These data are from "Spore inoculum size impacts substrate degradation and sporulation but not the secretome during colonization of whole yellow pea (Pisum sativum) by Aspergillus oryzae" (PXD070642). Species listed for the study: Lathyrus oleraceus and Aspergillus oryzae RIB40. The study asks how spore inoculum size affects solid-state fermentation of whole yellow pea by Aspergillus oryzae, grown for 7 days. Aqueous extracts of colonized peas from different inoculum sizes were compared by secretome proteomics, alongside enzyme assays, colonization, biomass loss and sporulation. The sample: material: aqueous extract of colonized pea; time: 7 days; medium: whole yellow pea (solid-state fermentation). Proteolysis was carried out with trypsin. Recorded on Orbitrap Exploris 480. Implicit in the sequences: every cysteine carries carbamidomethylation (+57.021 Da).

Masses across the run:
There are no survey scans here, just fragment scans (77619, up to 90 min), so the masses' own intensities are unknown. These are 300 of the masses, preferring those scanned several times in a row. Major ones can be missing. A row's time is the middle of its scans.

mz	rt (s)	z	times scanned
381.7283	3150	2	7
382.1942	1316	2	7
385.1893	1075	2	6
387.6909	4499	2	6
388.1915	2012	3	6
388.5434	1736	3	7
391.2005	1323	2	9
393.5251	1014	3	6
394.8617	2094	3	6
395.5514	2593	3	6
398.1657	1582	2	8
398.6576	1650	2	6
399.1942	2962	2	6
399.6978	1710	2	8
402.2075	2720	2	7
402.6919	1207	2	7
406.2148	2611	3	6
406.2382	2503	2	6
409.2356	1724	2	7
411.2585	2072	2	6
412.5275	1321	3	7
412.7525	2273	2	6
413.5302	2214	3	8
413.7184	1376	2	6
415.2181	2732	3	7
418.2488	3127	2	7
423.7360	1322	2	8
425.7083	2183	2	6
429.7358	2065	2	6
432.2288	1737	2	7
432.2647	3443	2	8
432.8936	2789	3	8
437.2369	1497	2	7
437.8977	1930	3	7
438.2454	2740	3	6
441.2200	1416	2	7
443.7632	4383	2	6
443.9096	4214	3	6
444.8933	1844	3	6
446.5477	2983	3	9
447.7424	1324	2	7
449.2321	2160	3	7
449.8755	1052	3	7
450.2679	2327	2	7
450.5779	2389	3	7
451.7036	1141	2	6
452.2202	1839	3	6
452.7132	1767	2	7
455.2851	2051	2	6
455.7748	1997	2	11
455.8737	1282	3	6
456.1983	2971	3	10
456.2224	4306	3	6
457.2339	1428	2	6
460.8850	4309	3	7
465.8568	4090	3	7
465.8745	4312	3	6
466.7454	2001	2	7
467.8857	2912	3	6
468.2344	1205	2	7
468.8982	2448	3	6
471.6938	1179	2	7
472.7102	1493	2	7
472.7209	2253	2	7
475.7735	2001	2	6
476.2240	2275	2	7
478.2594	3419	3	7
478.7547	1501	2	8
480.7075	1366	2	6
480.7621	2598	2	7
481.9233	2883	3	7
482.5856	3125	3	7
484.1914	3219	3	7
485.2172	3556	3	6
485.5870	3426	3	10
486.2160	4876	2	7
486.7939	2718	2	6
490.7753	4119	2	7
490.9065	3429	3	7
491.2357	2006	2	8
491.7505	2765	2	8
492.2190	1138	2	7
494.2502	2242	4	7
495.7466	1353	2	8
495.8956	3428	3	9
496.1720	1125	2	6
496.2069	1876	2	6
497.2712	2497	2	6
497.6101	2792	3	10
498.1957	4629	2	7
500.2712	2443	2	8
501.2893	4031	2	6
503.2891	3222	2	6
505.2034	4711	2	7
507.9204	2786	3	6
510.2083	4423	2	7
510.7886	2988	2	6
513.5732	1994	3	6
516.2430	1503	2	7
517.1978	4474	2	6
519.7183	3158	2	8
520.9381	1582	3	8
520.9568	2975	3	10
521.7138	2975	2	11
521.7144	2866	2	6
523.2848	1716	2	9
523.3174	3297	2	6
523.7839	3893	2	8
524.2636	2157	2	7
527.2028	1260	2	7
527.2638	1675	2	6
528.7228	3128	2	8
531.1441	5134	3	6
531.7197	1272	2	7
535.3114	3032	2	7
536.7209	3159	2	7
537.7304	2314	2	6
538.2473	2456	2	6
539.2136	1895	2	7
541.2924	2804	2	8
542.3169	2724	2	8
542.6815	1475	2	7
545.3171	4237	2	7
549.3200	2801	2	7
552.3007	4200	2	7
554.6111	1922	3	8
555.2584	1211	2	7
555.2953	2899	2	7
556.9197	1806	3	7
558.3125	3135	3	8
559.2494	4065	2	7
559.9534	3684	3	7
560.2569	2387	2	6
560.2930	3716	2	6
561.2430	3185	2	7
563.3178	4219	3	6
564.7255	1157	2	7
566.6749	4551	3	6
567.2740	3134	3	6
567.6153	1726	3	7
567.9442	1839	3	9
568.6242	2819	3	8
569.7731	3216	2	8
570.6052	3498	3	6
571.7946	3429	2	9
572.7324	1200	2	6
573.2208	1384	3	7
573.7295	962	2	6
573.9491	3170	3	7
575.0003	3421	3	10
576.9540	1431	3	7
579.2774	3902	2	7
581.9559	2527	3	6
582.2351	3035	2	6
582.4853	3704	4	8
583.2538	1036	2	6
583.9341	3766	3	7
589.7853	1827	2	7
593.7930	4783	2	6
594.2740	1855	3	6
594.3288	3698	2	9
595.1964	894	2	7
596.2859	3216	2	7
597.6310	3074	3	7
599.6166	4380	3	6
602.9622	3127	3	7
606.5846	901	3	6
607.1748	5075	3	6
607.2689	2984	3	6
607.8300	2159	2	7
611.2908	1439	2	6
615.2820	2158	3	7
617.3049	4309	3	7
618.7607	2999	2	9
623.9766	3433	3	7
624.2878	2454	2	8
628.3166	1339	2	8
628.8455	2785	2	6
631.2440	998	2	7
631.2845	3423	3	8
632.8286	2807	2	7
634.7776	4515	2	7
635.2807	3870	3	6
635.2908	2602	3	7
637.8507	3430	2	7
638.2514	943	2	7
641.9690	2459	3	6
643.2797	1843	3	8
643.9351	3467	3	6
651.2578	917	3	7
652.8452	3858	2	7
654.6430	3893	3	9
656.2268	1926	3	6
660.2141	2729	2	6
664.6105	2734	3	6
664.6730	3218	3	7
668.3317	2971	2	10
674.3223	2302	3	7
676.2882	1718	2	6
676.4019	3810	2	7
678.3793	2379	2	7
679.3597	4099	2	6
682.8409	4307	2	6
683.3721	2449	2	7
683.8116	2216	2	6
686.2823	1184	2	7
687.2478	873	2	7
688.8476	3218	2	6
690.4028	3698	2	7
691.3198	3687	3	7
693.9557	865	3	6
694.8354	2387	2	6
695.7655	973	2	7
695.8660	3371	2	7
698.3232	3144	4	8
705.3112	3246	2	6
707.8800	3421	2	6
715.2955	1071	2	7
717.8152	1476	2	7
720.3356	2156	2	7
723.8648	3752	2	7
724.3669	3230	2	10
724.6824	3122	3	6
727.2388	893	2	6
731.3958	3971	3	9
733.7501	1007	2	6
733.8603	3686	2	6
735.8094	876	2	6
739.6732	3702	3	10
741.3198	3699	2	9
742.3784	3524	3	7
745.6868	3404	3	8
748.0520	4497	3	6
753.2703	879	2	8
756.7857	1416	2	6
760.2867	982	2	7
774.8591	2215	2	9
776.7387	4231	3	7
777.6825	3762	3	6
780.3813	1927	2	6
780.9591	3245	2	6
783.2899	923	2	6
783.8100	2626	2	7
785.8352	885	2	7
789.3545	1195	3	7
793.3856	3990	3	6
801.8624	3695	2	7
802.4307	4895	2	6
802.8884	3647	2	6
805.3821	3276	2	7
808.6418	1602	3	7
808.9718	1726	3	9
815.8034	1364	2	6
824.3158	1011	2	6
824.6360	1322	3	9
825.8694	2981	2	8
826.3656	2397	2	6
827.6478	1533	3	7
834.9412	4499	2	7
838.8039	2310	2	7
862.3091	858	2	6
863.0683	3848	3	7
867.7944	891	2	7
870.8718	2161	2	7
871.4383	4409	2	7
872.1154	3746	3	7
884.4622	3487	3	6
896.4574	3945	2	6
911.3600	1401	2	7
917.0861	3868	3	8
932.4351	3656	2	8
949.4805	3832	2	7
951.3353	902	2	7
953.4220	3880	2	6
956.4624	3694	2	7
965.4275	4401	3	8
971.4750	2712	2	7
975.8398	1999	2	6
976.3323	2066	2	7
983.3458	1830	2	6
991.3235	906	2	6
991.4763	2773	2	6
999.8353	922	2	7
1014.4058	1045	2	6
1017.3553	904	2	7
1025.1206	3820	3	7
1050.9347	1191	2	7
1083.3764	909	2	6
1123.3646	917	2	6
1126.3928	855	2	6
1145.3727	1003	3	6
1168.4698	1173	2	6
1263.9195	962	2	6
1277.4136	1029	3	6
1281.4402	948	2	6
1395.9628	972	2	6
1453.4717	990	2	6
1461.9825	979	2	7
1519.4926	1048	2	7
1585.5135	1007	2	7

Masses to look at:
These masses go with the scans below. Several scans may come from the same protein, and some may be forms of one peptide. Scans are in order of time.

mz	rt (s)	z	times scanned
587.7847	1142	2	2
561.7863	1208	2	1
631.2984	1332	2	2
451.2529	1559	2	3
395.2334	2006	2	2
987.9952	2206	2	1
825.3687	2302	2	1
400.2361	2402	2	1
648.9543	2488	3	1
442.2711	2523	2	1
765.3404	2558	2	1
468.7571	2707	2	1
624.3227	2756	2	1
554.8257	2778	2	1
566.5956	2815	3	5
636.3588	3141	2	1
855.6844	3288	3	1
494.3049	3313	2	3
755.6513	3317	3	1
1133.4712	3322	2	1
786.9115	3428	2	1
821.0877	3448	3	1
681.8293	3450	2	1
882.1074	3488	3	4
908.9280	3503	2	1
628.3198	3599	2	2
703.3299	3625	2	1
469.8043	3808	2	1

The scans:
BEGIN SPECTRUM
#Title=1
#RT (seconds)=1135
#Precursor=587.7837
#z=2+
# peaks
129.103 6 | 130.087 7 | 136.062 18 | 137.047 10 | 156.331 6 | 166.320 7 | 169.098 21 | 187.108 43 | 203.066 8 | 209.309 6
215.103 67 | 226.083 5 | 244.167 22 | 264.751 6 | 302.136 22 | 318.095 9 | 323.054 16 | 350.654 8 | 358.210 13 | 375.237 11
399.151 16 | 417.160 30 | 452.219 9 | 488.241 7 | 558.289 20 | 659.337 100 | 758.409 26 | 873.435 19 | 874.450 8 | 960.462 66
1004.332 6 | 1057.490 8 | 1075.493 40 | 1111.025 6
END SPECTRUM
Call: VDSDVTAENPK
Conf.: firm
Assignments:
* 659.337 = y6
* 215.103 = b2
* 960.462 = y9
* 187.108 = a2
* 1075.493 = y10
* 417.160 = b4
* 758.409 = y7
* 244.167 = y2
* 302.136 = b3
* 558.289 = y5
* 873.435 = y8
* 399.151 = b4-H2O
* 358.210 = y3
* 318.095 = int DSD
* 203.066 = int DS
* 1057.490 = y10-H2O
* 130.087 = y1-NH3
* 129.103 = y1-H2O

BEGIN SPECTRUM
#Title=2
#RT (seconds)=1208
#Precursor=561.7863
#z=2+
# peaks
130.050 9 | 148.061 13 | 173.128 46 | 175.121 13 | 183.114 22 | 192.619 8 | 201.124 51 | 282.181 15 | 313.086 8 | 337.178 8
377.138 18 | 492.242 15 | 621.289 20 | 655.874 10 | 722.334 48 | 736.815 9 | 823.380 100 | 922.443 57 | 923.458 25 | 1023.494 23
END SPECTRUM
Call: VTVTTETSER
Conf.: firm
Assignments:
* 823.380 = y7
* 922.443 = y8
* 201.124 = b2
* 722.334 = y6
* 173.128 = a2
* 1023.494 = y9
* 183.114 = b2-H2O
* 621.289 = y5
* 492.242 = y4
* 282.181 = b3-H2O
* 175.121 = y1

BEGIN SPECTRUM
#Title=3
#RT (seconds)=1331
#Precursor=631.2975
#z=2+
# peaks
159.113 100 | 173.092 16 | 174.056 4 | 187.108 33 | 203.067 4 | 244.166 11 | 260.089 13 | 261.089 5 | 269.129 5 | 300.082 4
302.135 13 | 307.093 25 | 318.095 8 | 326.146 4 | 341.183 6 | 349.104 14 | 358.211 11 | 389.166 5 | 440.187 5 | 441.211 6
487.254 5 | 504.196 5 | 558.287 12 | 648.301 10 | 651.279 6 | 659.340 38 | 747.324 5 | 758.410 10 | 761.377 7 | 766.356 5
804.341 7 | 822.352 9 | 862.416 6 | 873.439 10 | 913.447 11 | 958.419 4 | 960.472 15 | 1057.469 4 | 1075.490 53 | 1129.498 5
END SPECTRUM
Compared with scan 1, this peptide measures about 87.03 Da heavier. Shared peaks include that scan's y2, y3, y5, y6, y7, y8, y9 and y10. Shifted by that mass: that scan's b2 to 302.135 (b3 here), b3 to 389.166 (b4 here), b4 to 504.196 (b5 here).
Call: SVDSDVTAENPK
Conf.: firm
Assignments:
* 159.113 = a2
* 1075.490 = y10
* 659.340 = y6
* 187.108 = b2
* 173.092 = int TA
* 960.472 = y9
* 302.135 = b3
* 558.287 = y5
* 244.166 = y2
* 358.211 = y3
* 873.439 = y8
* 758.410 = y7
* 318.095 = int DSD
* 341.183 = y3-NH3
* 504.196 = b5
* 389.166 = b4
* 487.254 = y4
* 300.082 = int DSD-H2O
* 1057.469 = y10-H2O
* 203.067 = int DS

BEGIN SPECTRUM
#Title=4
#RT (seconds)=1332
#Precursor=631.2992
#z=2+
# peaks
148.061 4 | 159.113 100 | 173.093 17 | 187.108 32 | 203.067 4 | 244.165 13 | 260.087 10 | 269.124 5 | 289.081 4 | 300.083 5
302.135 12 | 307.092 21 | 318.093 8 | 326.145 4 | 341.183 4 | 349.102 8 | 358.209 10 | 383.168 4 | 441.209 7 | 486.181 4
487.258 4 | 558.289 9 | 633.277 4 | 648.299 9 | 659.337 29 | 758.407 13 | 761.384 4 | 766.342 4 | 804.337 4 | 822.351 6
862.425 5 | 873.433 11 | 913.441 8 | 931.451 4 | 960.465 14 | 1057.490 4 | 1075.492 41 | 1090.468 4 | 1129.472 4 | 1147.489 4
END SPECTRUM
The same precursor as scan 3 and at about the same time. The peaks in common include that scan's y2, y3, y5, y6, y7, y8, y9 and y10.
Call: SVDSDVTAENPK
Conf.: firm
Assignments:
* 159.113 = a2
* 1075.492 = y10
* 187.108 = b2
* 659.337 = y6
* 173.093 = int TA
* 960.465 = y9
* 244.165 = y2
* 758.407 = y7
* 302.135 = b3
* 873.433 = y8
* 358.209 = y3
* 558.289 = y5
* 318.093 = int DSD
* 300.083 = int DSD-H2O
* 486.181 = b5-H2O
* 1057.490 = y10-H2O
* 203.067 = int DS
* 341.183 = y3-NH3

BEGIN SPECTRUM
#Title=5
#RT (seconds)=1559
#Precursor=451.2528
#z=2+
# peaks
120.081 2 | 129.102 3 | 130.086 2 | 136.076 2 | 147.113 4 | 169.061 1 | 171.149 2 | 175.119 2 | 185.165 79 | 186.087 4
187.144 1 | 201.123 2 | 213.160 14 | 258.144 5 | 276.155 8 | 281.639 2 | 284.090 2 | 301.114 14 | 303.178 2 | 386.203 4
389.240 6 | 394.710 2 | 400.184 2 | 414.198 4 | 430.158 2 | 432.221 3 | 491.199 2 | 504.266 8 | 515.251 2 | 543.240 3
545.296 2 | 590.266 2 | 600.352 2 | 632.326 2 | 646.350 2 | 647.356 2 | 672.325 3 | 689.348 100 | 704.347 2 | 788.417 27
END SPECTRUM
Call: LVGQDIEK
Conf.: firm
Assignments:
* 689.348 = y6
* 185.165 = a2
* 788.417 = y7
* 301.114 = int GQD
* 213.160 = b2
* 276.155 = y2
* 504.266 = y4
* 389.240 = y3
* 258.144 = y2-H2O
* 147.113 = y1
* 414.198 = int GQDI
* 186.087 = int GQ
* 129.102 = y1-H2O
* 672.325 = y6-NH3
* 632.326 = y5
* 130.086 = y1-NH3
* 400.184 = int VGQD
* 394.710 = y7++

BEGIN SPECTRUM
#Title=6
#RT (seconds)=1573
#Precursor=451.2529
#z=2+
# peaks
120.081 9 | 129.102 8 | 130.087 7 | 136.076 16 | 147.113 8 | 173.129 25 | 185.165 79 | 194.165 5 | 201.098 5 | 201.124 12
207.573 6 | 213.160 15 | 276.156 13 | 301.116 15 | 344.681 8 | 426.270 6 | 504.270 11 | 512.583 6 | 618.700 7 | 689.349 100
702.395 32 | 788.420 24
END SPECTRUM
The same precursor as scan 5 and at about the same time. Recurring here: scan 5's b2, y1, y2, y4, y6 and y7.
Call: LVGQDIEK
Conf.: firm
Assignments:
* 689.349 = y6
* 185.165 = a2
* 788.420 = y7
* 301.116 = int GQD
* 213.160 = b2
* 276.156 = y2
* 504.270 = y4
* 147.113 = y1
* 129.102 = y1-H2O
* 130.087 = y1-NH3

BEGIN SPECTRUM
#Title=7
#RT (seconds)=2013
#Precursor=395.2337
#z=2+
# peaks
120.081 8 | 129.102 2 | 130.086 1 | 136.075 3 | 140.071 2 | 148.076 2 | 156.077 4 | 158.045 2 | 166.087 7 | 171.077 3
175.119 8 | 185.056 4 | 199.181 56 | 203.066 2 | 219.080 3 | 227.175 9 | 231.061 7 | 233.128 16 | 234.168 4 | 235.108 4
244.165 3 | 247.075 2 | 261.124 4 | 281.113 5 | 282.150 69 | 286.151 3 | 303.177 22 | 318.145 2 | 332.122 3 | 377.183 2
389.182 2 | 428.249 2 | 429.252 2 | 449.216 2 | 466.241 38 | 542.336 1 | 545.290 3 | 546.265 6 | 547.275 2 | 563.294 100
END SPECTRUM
Call: LIPYGAR
Conf.: fair
Assignments:
* 563.294 = y5
* 282.150 = y5++
* 199.181 = a2
* 466.241 = y4
* 303.177 = y3
* 233.128 = int PY-CO
* 227.175 = b2
* 175.119 = y1
* 546.265 = y5-NH3
* 261.124 = int PY
* 136.075 = immonium Y
* 286.151 = y3-NH3
* 449.216 = y4-NH3
* 318.145 = int PYG
* 389.182 = int PYGA

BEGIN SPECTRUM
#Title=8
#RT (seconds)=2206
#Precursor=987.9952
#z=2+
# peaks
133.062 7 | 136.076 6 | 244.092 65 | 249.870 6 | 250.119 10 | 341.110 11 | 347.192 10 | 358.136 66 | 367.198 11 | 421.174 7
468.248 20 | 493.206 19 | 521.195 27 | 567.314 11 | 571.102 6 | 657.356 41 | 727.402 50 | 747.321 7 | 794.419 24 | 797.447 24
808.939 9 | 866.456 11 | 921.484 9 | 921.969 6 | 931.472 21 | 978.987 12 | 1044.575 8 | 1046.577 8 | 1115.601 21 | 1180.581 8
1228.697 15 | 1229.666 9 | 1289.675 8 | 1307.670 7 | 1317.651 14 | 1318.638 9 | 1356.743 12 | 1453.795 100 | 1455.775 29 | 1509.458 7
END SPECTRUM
Call: unidentified

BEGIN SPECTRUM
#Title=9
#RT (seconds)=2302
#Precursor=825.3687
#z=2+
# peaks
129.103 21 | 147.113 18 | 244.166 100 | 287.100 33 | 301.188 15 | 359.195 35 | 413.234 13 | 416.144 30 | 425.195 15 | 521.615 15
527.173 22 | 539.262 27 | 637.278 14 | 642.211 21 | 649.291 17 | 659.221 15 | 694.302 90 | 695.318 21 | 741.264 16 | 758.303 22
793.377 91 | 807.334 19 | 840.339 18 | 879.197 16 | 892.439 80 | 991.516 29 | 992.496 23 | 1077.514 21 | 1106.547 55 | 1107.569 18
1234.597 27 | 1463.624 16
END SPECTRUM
Call: DGNEQDVVVGYDDPK
Conf.: firm
Assignments:
* 244.166 = y2
* 793.377 = y7
* 694.302 = y6
* 892.439 = y8
* 1106.547 = y10
* 359.195 = y3
* 287.100 = b3
* 416.144 = b4
* 991.516 = y9
* 1234.597 = y11
* 527.173 = b5-NH3
* 758.303 = b7
* 642.211 = b6-NH3
* 129.103 = y1-H2O
* 147.113 = y1
* 840.339 = b8-NH3
* 741.264 = b7-NH3
* 659.221 = b6
* 637.278 = y5

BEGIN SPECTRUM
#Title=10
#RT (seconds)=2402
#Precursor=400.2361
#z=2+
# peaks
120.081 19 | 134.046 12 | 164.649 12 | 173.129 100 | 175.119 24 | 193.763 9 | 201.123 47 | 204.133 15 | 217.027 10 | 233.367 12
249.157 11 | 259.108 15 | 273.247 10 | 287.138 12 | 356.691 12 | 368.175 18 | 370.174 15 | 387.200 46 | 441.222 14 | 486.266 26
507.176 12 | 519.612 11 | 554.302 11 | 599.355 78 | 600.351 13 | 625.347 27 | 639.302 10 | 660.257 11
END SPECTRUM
Call: SLLVPDR
Conf.: good
Assignments:
* 173.129 = a2
* 599.355 = y5
* 201.123 = b2
* 387.200 = y3
* 625.347 = b6
* 486.266 = y4
* 175.119 = y1
* 370.174 = y3-NH3

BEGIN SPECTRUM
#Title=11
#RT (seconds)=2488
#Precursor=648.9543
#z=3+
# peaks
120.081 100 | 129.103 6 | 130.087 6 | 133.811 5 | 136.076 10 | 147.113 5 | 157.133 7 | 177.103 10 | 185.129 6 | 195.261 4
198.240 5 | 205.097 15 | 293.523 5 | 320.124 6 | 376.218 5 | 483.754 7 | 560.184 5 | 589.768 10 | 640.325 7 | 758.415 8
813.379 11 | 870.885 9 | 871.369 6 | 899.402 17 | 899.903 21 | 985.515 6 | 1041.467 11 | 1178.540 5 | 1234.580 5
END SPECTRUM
Call: FGDGQYVHGCDGLYSAAK
Conf.: good
Assignments:
* 120.081 = immonium F
* 899.903 = y17++ M+1
* 899.402 = y17++
* 205.097 = b2
* 813.379 = y15++
* 1041.467 = y10
* 136.076 = immonium Y
* 177.103 = a2
* 589.768 = y11++
* 870.885 = y16++
* 129.103 = y1-H2O
* 320.124 = b3
* 130.087 = y1-NH3
* 1178.540 = y11
* 147.113 = y1
* 376.218 = y4

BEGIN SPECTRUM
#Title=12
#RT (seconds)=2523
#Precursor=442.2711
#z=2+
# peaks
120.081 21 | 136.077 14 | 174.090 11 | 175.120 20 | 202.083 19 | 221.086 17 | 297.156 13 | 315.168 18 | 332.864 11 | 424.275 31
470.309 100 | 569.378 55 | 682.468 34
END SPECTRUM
Call: NSIVPVVR
Conf.: firm
Assignments:
* 470.309 = y4
* 569.378 = y5
* 682.468 = y6
* 175.120 = y1
* 202.083 = b2
* 315.168 = b3
* 297.156 = b3-H2O
* 174.090 = a2

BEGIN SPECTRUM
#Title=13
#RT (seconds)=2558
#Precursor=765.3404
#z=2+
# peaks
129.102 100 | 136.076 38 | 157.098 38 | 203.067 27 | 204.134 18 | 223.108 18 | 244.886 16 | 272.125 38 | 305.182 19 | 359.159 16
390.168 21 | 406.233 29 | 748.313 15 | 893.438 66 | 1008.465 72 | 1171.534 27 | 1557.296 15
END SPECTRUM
Call: GVDSYDGAPDFTTGK
Conf.: firm
Assignments:
* 129.102 = a2
* 1008.465 = y10
* 893.438 = y9
* 157.098 = b2
* 136.076 = immonium Y
* 272.125 = b3
* 406.233 = y4
* 203.067 = int DS
* 1171.534 = y11
* 305.182 = y3
* 204.134 = y2
* 359.159 = b4

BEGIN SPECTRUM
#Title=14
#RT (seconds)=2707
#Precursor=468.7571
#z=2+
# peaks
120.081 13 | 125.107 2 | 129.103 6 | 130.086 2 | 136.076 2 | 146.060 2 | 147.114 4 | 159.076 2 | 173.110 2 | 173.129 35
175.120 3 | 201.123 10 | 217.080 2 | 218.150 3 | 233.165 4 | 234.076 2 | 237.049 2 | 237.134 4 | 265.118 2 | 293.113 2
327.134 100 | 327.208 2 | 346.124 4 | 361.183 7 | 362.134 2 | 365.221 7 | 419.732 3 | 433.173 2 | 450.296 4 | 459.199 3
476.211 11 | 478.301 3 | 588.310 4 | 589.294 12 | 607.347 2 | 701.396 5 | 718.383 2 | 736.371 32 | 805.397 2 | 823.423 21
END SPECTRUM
Call: LSEELFAK
Conf.: firm
Assignments:
* 173.129 = a2
* 823.423 = y7
* 120.081 = immonium F
* 201.123 = b2
* 365.221 = y3
* 129.103 = y1-H2O
* 147.114 = y1
* 346.124 = int SEE
* 218.150 = y2
* 478.301 = y4
* 130.086 = y1-NH3
* 607.347 = y5
* 718.383 = y6-H2O

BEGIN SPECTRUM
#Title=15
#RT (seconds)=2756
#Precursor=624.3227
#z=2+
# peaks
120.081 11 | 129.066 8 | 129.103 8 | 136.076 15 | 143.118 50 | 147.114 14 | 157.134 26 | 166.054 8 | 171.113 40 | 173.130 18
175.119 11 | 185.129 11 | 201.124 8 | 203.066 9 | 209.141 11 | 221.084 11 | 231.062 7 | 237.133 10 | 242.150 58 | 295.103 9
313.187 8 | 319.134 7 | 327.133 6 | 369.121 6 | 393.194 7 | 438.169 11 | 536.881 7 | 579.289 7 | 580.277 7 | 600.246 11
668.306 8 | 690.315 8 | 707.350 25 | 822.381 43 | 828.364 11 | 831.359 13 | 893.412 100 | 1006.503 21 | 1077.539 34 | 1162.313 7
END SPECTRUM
Call: GIAIADQEFQR
Conf.: firm
Assignments:
* 893.412 = y7
* 242.150 = b3
* 143.118 = a2
* 822.381 = y6
* 171.113 = b2
* 1077.539 = y9
* 157.134 = int IA-CO
* 707.350 = y5
* 1006.503 = y8
* 120.081 = immonium F
* 185.129 = int IA
* 175.119 = y1
* 690.315 = y5-NH3
* 579.289 = y4

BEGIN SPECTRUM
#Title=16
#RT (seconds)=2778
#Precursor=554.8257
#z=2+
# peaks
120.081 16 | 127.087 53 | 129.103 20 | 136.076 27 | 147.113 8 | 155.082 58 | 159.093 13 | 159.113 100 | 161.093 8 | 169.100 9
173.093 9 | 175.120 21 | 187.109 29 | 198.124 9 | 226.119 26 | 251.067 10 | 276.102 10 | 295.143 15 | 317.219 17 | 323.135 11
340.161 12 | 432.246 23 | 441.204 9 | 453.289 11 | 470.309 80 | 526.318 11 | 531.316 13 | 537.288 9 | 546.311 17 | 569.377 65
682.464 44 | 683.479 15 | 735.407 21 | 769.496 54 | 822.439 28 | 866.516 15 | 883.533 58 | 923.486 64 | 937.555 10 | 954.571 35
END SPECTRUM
Compared with scan 12, this peptide measures about 225.11 Da heavier. Recurring here: scan 12's y1, y4, y5 and y6.
Call: GPANSIVPVVR
Conf.: firm
Assignments:
* 470.309 = y4
* 569.377 = y5
* 155.082 = b2
* 883.533 = y8
* 769.496 = y7
* 127.087 = a2
* 682.464 = y6
* 954.571 = y9
* 226.119 = b3
* 175.120 = y1
* 546.311 = precursor-NH3++
* 866.516 = y8-NH3
* 340.161 = b4
* 323.135 = b4-NH3
* 526.318 = y10++
* 453.289 = y4-NH3
* 937.555 = y9-NH3
* 198.124 = a3

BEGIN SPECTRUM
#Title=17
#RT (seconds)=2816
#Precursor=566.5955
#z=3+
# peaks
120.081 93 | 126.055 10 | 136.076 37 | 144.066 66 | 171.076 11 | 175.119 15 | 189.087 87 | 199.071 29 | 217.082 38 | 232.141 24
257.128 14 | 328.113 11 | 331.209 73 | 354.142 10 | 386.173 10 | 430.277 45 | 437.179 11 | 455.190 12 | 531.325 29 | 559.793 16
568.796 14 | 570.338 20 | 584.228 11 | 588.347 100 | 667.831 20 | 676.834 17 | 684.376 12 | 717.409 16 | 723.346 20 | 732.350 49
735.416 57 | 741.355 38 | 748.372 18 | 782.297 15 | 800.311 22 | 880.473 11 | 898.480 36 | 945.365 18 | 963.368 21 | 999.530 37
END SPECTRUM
Call: DTETDHTYFGTVVGR
Conf.: firm
Assignments:
* 588.347 = y6
* 120.081 = immonium F
* 189.087 = a2
* 331.209 = y3
* 735.416 = y7
* 732.350 = y13-H2O++
* 430.277 = y4
* 217.082 = b2
* 741.355 = y13++
* 136.076 = immonium Y
* 999.530 = y9
* 898.480 = y8
* 531.325 = y5
* 199.071 = b2-H2O
* 232.141 = y2
* 800.311 = b7
* 963.368 = b8
* 570.338 = y6-H2O
* 667.831 = y12-H2O++
* 945.365 = b8-H2O
* 676.834 = y12++
* 559.793 = y10-H2O++
* 717.409 = y7-H2O
* 175.119 = y1
* 782.297 = b7-H2O
* 568.796 = y10++
* 455.190 = int TDHT
* 880.473 = y8-H2O
* 328.113 = b3-H2O
* 584.228 = b10++
* 354.142 = int TDH

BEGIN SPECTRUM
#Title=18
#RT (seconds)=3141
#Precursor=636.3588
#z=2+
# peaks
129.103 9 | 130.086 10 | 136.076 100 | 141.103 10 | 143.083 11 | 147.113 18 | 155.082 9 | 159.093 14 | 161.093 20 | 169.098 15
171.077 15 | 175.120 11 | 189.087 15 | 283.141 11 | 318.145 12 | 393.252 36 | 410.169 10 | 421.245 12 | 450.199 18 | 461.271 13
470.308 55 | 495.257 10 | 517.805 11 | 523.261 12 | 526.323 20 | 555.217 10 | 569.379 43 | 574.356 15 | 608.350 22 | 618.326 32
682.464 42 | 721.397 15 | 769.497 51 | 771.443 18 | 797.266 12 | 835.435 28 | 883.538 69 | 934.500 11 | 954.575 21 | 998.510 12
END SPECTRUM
Relative to scan 16, this peptide measures about 163.07 Da heavier. Recurring here: scan 16's y1, y4, y5, y6, y7, y8, y9 and y10++. Shifted by that mass: that scan's b2 to 318.145 (b3 here).
Call: YGPANSIVPVVR
Conf.: firm
Assignments:
* 136.076 = immonium Y
* 883.538 = y8
* 470.308 = y4
* 769.497 = y7
* 569.379 = y5
* 682.464 = y6
* 954.575 = y9
* 526.323 = y10++
* 169.098 = int PA
* 318.145 = b3
* 517.805 = y10-NH3++
* 283.141 = int PAN
* 175.120 = y1
* 141.103 = int PA-CO
* 155.082 = int GP

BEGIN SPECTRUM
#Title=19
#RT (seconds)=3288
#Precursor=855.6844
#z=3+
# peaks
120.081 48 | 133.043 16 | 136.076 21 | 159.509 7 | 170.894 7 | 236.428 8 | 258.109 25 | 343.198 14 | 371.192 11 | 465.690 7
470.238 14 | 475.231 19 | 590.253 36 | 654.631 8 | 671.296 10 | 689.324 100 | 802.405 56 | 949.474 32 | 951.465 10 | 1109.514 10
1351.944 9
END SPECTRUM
Call: AEGLCGTGCTGYDNCFIVDRDNA
Conf.: good
Assignments:
* 689.324 = y6
* 802.405 = y7
* 120.081 = immonium F
* 590.253 = y5
* 949.474 = y8
* 258.109 = b3
* 136.076 = immonium Y
* 475.231 = y4
* 133.043 = immonium C(cam)
* 343.198 = a4
* 371.192 = b4
* 1109.514 = y9

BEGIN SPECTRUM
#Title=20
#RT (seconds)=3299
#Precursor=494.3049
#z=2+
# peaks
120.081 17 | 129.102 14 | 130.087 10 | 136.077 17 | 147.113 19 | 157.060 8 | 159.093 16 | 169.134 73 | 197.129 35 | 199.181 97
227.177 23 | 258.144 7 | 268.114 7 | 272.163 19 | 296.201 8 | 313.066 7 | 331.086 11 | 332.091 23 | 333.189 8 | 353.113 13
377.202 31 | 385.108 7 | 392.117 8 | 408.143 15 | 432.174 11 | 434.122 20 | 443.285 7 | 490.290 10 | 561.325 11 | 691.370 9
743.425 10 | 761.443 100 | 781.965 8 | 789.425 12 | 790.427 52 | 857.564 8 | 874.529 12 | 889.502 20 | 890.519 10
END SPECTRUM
Call: LISLALTEK
Conf.: firm
Assignments:
* 761.443 = y7
* 199.181 = a2
* 377.202 = y3
* 227.177 = b2
* 147.113 = y1
* 272.163 = y5-H2O++
* 129.102 = y1-H2O
* 874.529 = y8
* 561.325 = y5
* 130.087 = y1-NH3
* 743.425 = y7-H2O
* 490.290 = y4
* 296.201 = b3-H2O
* 258.144 = y2-H2O

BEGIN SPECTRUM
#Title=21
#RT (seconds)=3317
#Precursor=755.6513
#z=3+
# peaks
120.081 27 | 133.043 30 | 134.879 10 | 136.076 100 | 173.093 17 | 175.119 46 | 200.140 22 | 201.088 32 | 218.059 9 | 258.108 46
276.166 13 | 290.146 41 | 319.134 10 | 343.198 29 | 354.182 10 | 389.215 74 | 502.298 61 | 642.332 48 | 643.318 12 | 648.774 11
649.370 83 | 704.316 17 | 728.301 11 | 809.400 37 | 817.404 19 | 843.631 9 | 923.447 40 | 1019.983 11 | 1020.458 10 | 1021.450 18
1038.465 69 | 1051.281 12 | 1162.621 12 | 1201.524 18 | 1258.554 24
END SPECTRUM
Compared with scan 19, the neutral mass is about 300.10 Da lighter. Shared peaks include scan 19's b3. Shifted by that mass: that scan's y5 to 290.146 (y2 here), y6 to 389.215 (y3 here), y7 to 502.298 (y4 here), y8 to 649.370 (y5 here), y9 to 809.400 (y6 here).
Call: AEGLCGTGCTGYDNCFIVDR
Conf.: firm
Assignments:
* 136.076 = immonium Y
* 649.370 = y5
* 389.215 = y3
* 1038.465 = y8
* 502.298 = y4
* 258.108 = b3
* 175.119 = y1
* 290.146 = y2
* 923.447 = y7
* 809.400 = y6
* 201.088 = b2
* 133.043 = immonium C(cam)
* 120.081 = immonium F
* 1258.554 = y10
* 1021.450 = y8-NH3
* 1201.524 = y9
* 173.093 = a2
* 728.301 = b8-H2O
* 1020.458 = y8-H2O
* 218.059 = int CG

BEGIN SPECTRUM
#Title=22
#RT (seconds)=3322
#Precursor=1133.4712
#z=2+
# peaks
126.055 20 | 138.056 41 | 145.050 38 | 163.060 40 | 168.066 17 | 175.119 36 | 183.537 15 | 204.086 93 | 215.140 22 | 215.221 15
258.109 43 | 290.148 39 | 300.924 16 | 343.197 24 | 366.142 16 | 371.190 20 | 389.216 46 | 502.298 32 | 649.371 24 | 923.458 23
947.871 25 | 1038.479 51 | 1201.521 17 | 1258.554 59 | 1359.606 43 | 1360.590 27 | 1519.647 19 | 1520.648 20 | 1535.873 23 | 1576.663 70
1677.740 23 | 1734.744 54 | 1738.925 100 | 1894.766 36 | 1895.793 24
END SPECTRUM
Call: AEGLCGTGCTGYDNCFIVDR selected as M+1
Conf.: firm
Assignments:
* 1576.663 = y13
* 1258.554 = y10
* 1734.744 = y15
* 1038.479 = y8
* 389.216 = y3
* 258.109 = b3
* 1359.606 = y11
* 290.148 = y2
* 175.119 = y1
* 1894.766 = y16
* 502.298 = y4
* 947.871 = y16++
* 649.371 = y5
* 343.197 = a4
* 923.458 = y7
* 1520.648 = y12 M+1
* 371.190 = b4
* 1519.647 = y12
* 1201.521 = y9

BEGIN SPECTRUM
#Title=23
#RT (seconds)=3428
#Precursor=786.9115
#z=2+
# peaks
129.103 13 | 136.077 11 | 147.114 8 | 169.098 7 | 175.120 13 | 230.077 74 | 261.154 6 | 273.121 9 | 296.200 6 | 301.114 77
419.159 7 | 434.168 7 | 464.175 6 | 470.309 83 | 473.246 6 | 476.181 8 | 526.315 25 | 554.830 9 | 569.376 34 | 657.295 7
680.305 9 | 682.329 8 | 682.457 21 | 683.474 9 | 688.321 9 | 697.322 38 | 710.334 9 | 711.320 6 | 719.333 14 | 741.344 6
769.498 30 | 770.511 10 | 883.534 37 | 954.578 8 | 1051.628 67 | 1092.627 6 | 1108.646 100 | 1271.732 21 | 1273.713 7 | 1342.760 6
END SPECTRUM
Call: DNAYGPANSIVPVVR selected as M+1
Conf.: firm
Assignments:
* 1108.646 = y11
* 470.309 = y4
* 301.114 = b3
* 230.077 = b2
* 1051.628 = y10
* 883.534 = y8
* 569.376 = y5
* 769.498 = y7
* 526.315 = y10++
* 1271.732 = y12
* 682.457 = y6
* 175.120 = y1
* 136.077 = immonium Y
* 273.121 = a3
* 554.830 = y11++
* 954.578 = y9
* 169.098 = int PA
* 296.200 = int VPV
* 1342.760 = y13
* 464.175 = b4

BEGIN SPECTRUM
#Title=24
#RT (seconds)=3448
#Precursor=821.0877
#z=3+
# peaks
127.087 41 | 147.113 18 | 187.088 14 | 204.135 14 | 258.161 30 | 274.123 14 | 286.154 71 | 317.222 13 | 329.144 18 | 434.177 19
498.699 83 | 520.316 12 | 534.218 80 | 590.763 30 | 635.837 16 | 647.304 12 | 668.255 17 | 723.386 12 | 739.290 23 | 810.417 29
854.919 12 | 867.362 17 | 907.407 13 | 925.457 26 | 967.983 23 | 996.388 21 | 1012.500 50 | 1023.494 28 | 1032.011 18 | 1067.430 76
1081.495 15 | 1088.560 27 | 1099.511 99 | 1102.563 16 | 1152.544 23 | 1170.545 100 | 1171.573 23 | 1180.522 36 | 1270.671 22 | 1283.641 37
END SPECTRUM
Call: VWIQGAVHGNEPAGDEATQALLGK
Conf.: good
Assignments:
* 286.154 = b2
* 258.161 = a2
* 1023.494 = y21-NH3++
* 1088.560 = y22++
* 967.983 = y20++
* 1270.671 = y13
* 147.113 = y1
* 1032.011 = y21++
* 1102.563 = y11
* 635.837 = y13++
* 204.135 = y2
* 317.222 = y3
Probably co-isolated: LCCYAAQEALLASSDSTSTSSIK (3+), giving b2 274.123, b5 668.255, y7 723.386, b6 739.290, y8 810.417, b8 996.388, b9 1067.430, y11 1099.511, y12 1170.545, b10 1180.522, y13 1283.641

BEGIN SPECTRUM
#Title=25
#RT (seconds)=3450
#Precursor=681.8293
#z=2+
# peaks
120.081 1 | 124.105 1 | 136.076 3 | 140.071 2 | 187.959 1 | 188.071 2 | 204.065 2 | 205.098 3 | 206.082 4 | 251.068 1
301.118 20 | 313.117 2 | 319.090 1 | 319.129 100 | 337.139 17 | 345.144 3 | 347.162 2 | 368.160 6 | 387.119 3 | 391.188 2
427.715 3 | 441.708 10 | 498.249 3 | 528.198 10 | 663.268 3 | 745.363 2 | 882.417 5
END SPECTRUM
Call: TPIM[+15.9949]TANHIYW
Conf.: fair
Assignments:
* 441.708 = b8++
* 368.160 = y2
* 882.417 = b8
* 136.076 = immonium Y
* 205.098 = y1
* 498.249 = b9++
* 745.363 = b7

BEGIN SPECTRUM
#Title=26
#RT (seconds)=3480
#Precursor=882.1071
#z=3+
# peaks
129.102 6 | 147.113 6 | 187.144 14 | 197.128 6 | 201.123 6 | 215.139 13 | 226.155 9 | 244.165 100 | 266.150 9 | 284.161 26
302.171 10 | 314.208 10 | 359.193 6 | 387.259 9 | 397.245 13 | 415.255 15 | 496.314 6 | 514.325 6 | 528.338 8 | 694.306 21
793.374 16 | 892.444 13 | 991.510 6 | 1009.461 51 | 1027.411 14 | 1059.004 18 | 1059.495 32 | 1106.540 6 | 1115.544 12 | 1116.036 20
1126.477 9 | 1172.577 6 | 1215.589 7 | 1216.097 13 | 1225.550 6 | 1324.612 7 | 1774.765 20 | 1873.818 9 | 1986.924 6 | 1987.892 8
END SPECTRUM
Against scan 9, the neutral mass is about 994.58 Da heavier. Shared peaks include scan 9's y1, y2, y3, y6, y7, y8, y9 and y10.
Call: LTSLLVPDRDGNEQDVVVGYDDPK
Conf.: firm
Assignments:
* 244.165 = y2
* 1009.461 = y18++
* 284.161 = b3-H2O
* 694.306 = y6
* 1059.004 = y19++
* 793.374 = y7
* 415.255 = b4
* 187.144 = a2
* 397.245 = b4-H2O
* 215.139 = b2
* 1216.097 = y22++ M+1
* 892.444 = y8
* 1115.544 = y20++
* 302.171 = b3
* 314.208 = int SLL
* 387.259 = a4
* 226.155 = y2-H2O
* 528.338 = b5
* 1215.589 = y22++
* 129.102 = y1-H2O
* 197.128 = b2-H2O
* 991.510 = y9
* 1106.540 = y10
* 147.113 = y1
* 359.193 = y3
* 201.123 = int SL

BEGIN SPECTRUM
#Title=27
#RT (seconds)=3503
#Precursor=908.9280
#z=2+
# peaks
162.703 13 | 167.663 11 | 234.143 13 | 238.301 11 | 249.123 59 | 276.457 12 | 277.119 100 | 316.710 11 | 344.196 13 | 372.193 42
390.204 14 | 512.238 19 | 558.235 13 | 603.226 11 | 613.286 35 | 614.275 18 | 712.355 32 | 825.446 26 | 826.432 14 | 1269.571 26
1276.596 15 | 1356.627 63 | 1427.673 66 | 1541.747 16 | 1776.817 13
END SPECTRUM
Call: EFIASDDDVIVTDYSK
Conf.: firm
Assignments:
* 277.119 = b2
* 1427.673 = y13
* 1356.627 = y12
* 249.123 = a2
* 372.193 = b3-H2O
* 613.286 = y5
* 712.355 = y6
* 825.446 = y7
* 1269.571 = y11
* 512.238 = y4
* 390.204 = b3
* 234.143 = y2

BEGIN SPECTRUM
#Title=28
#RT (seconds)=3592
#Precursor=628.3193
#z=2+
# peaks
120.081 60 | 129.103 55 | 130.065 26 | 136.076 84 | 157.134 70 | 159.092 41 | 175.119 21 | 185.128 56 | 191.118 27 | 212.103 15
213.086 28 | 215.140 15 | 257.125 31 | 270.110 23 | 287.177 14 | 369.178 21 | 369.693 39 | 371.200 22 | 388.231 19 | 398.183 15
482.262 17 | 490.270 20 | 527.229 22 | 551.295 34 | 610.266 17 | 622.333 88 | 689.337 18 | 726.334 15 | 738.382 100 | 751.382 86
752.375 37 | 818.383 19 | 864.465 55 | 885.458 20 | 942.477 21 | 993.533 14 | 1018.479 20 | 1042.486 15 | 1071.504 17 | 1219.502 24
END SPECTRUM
Call: ALEGFPGDVITH
Conf.: fair
Assignments:
* 738.382 = y7
* 157.134 = a2
* 120.081 = immonium F
* 185.128 = b2
* 369.693 = y7++
* 257.125 = y2
* 270.110 = int PGD
* 371.200 = b4
* 942.477 = y9
* 369.178 = int PGDV
* 885.458 = y8
* 482.262 = int PGDVI
* 1071.504 = y10

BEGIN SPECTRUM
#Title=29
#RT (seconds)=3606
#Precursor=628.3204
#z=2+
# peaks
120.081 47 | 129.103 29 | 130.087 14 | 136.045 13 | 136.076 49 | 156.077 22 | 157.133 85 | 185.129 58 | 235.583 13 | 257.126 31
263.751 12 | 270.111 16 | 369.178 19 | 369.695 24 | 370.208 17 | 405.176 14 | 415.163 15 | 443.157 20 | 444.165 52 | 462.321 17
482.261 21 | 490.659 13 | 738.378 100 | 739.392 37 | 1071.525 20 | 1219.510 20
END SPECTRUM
Call: ALEGFPGDVITH
Conf.: good
Assignments:
* 738.378 = y7
* 157.133 = a2
* 185.129 = b2
* 120.081 = immonium F
* 257.126 = y2
* 369.695 = y7++
* 156.077 = y1
* 482.261 = int PGDVI
* 1071.525 = y10
* 369.178 = int PGDV
* 370.208 = y3
* 270.111 = int PGD

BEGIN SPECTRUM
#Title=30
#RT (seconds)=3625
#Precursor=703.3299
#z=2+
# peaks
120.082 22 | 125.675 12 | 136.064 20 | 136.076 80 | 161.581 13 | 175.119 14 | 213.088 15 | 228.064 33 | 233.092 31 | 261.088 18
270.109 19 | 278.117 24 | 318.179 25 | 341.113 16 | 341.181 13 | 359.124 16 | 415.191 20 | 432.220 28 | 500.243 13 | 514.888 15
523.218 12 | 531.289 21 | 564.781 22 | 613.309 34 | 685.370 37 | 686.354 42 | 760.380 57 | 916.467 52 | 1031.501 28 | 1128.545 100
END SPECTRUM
Call: YNPDGVFYFQR
Conf.: firm
Assignments:
* 1128.545 = y9
* 136.076 = immonium Y
* 760.380 = y5
* 916.467 = y7
* 613.309 = y4
* 1031.501 = y8
* 278.117 = b2
* 120.082 = immonium F
* 564.781 = y9++
* 270.109 = int PDG
* 261.088 = b2-NH3
* 213.088 = int PD
* 175.119 = y1

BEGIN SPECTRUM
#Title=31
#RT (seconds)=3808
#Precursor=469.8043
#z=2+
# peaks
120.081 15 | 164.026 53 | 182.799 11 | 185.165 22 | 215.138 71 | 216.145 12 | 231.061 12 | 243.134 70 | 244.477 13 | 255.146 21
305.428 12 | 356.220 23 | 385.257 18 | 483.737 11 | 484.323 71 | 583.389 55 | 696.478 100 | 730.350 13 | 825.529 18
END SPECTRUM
Call: LELVVLPR
Conf.: firm
Assignments:
* 696.478 = y6
* 215.138 = a2
* 484.323 = y4
* 243.134 = b2
* 583.389 = y5
* 356.220 = b3
* 255.146 = y2-NH3
* 385.257 = y3
* 825.529 = y7

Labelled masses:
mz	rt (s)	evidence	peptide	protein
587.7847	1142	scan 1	VDSDVTAENPK	DNA, SC012 (Q2UBZ1)
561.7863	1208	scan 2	VTVTTETSER	Carboxypeptidase M14B (Q2U717)
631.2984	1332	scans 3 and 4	SVDSDVTAENPK	DNA, SC012 (Q2UBZ1)
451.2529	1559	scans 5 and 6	LVGQDIEK	DNA, SC012 (Q2UBZ1)
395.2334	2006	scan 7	LIPYGAR (uncertain)	DNA, SC012 (Q2UBZ1), if the peptide is right
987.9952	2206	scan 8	not assigned	-
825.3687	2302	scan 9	DGNEQDVVVGYDDPK	DNA, SC012 (Q2UBZ1)
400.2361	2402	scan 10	SLLVPDR	DNA, SC012 (Q2UBZ1)
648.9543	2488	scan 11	FGDGQYVHGCDGLYSAAK	Carboxypeptidase M14B (Q2U717)
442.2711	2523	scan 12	NSIVPVVR	DNA, SC012 (Q2UBZ1)
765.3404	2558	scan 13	GVDSYDGAPDFTTGK	DNA, SC012 (Q2UBZ1)
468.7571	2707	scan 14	LSEELFAK	Carboxypeptidase M14B (Q2U717)
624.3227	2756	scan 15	GIAIADQEFQR	Carboxypeptidase M14B (Q2U717)
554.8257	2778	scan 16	GPANSIVPVVR	DNA, SC012 (Q2UBZ1)
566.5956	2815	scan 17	DTETDHTYFGTVVGR	DNA, SC012 (Q2UBZ1)
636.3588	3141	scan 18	YGPANSIVPVVR	DNA, SC012 (Q2UBZ1)
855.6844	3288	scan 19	AEGLCGTGCTGYDNCFIVDRDNA	DNA, SC012 (Q2UBZ1)
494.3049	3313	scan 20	LISLALTEK	DNA, SC012 (Q2UBZ1)
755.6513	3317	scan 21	AEGLCGTGCTGYDNCFIVDR	DNA, SC012 (Q2UBZ1)
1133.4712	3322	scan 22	AEGLCGTGCTGYDNCFIVDR selected as M+1	DNA, SC012 (Q2UBZ1)
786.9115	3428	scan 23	DNAYGPANSIVPVVR selected as M+1	DNA, SC012 (Q2UBZ1)
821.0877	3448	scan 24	VWIQGAVHGNEPAGDEATQALLGK	Carboxypeptidase M14B (Q2U717)
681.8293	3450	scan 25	TPIM[+15.9949]TANHIYW (uncertain)	DNA, SC012 (Q2UBZ1), if the peptide is right
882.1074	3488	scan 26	LTSLLVPDRDGNEQDVVVGYDDPK	DNA, SC012 (Q2UBZ1)
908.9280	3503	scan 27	EFIASDDDVIVTDYSK	Carboxypeptidase M14B (Q2U717)
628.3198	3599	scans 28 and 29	ALEGFPGDVITH	DNA, SC012 (Q2UBZ1)
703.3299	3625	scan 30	YNPDGVFYFQR	Carboxypeptidase M14B (Q2U717)
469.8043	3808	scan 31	LELVVLPR	Carboxypeptidase M14B (Q2U717)

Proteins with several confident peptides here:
- Scans 1, 3, 4, 5, 6, 9, 10, 12, 13, 16, 17, 18, 19, 20, 21, 22, 23, 26 and 29: 16 peptides of DNA, SC012 (AO090012000809, Q2UBZ1). These scans cover residues 56-79, 84-98, 158-169, 173-184, 193-201 and 251-308 of its 408 residues. Scans 7, 25 and 28 may belong here too.
- Scans 2, 11, 14, 15, 24, 27, 30 and 31: 8 peptides of Carboxypeptidase M14B (AO090120000008, Q2U717). These scans cover residues 121-144, 159-177, 224-241, 252-259, 319-329, 362-377 and 470-479 of its 533 residues.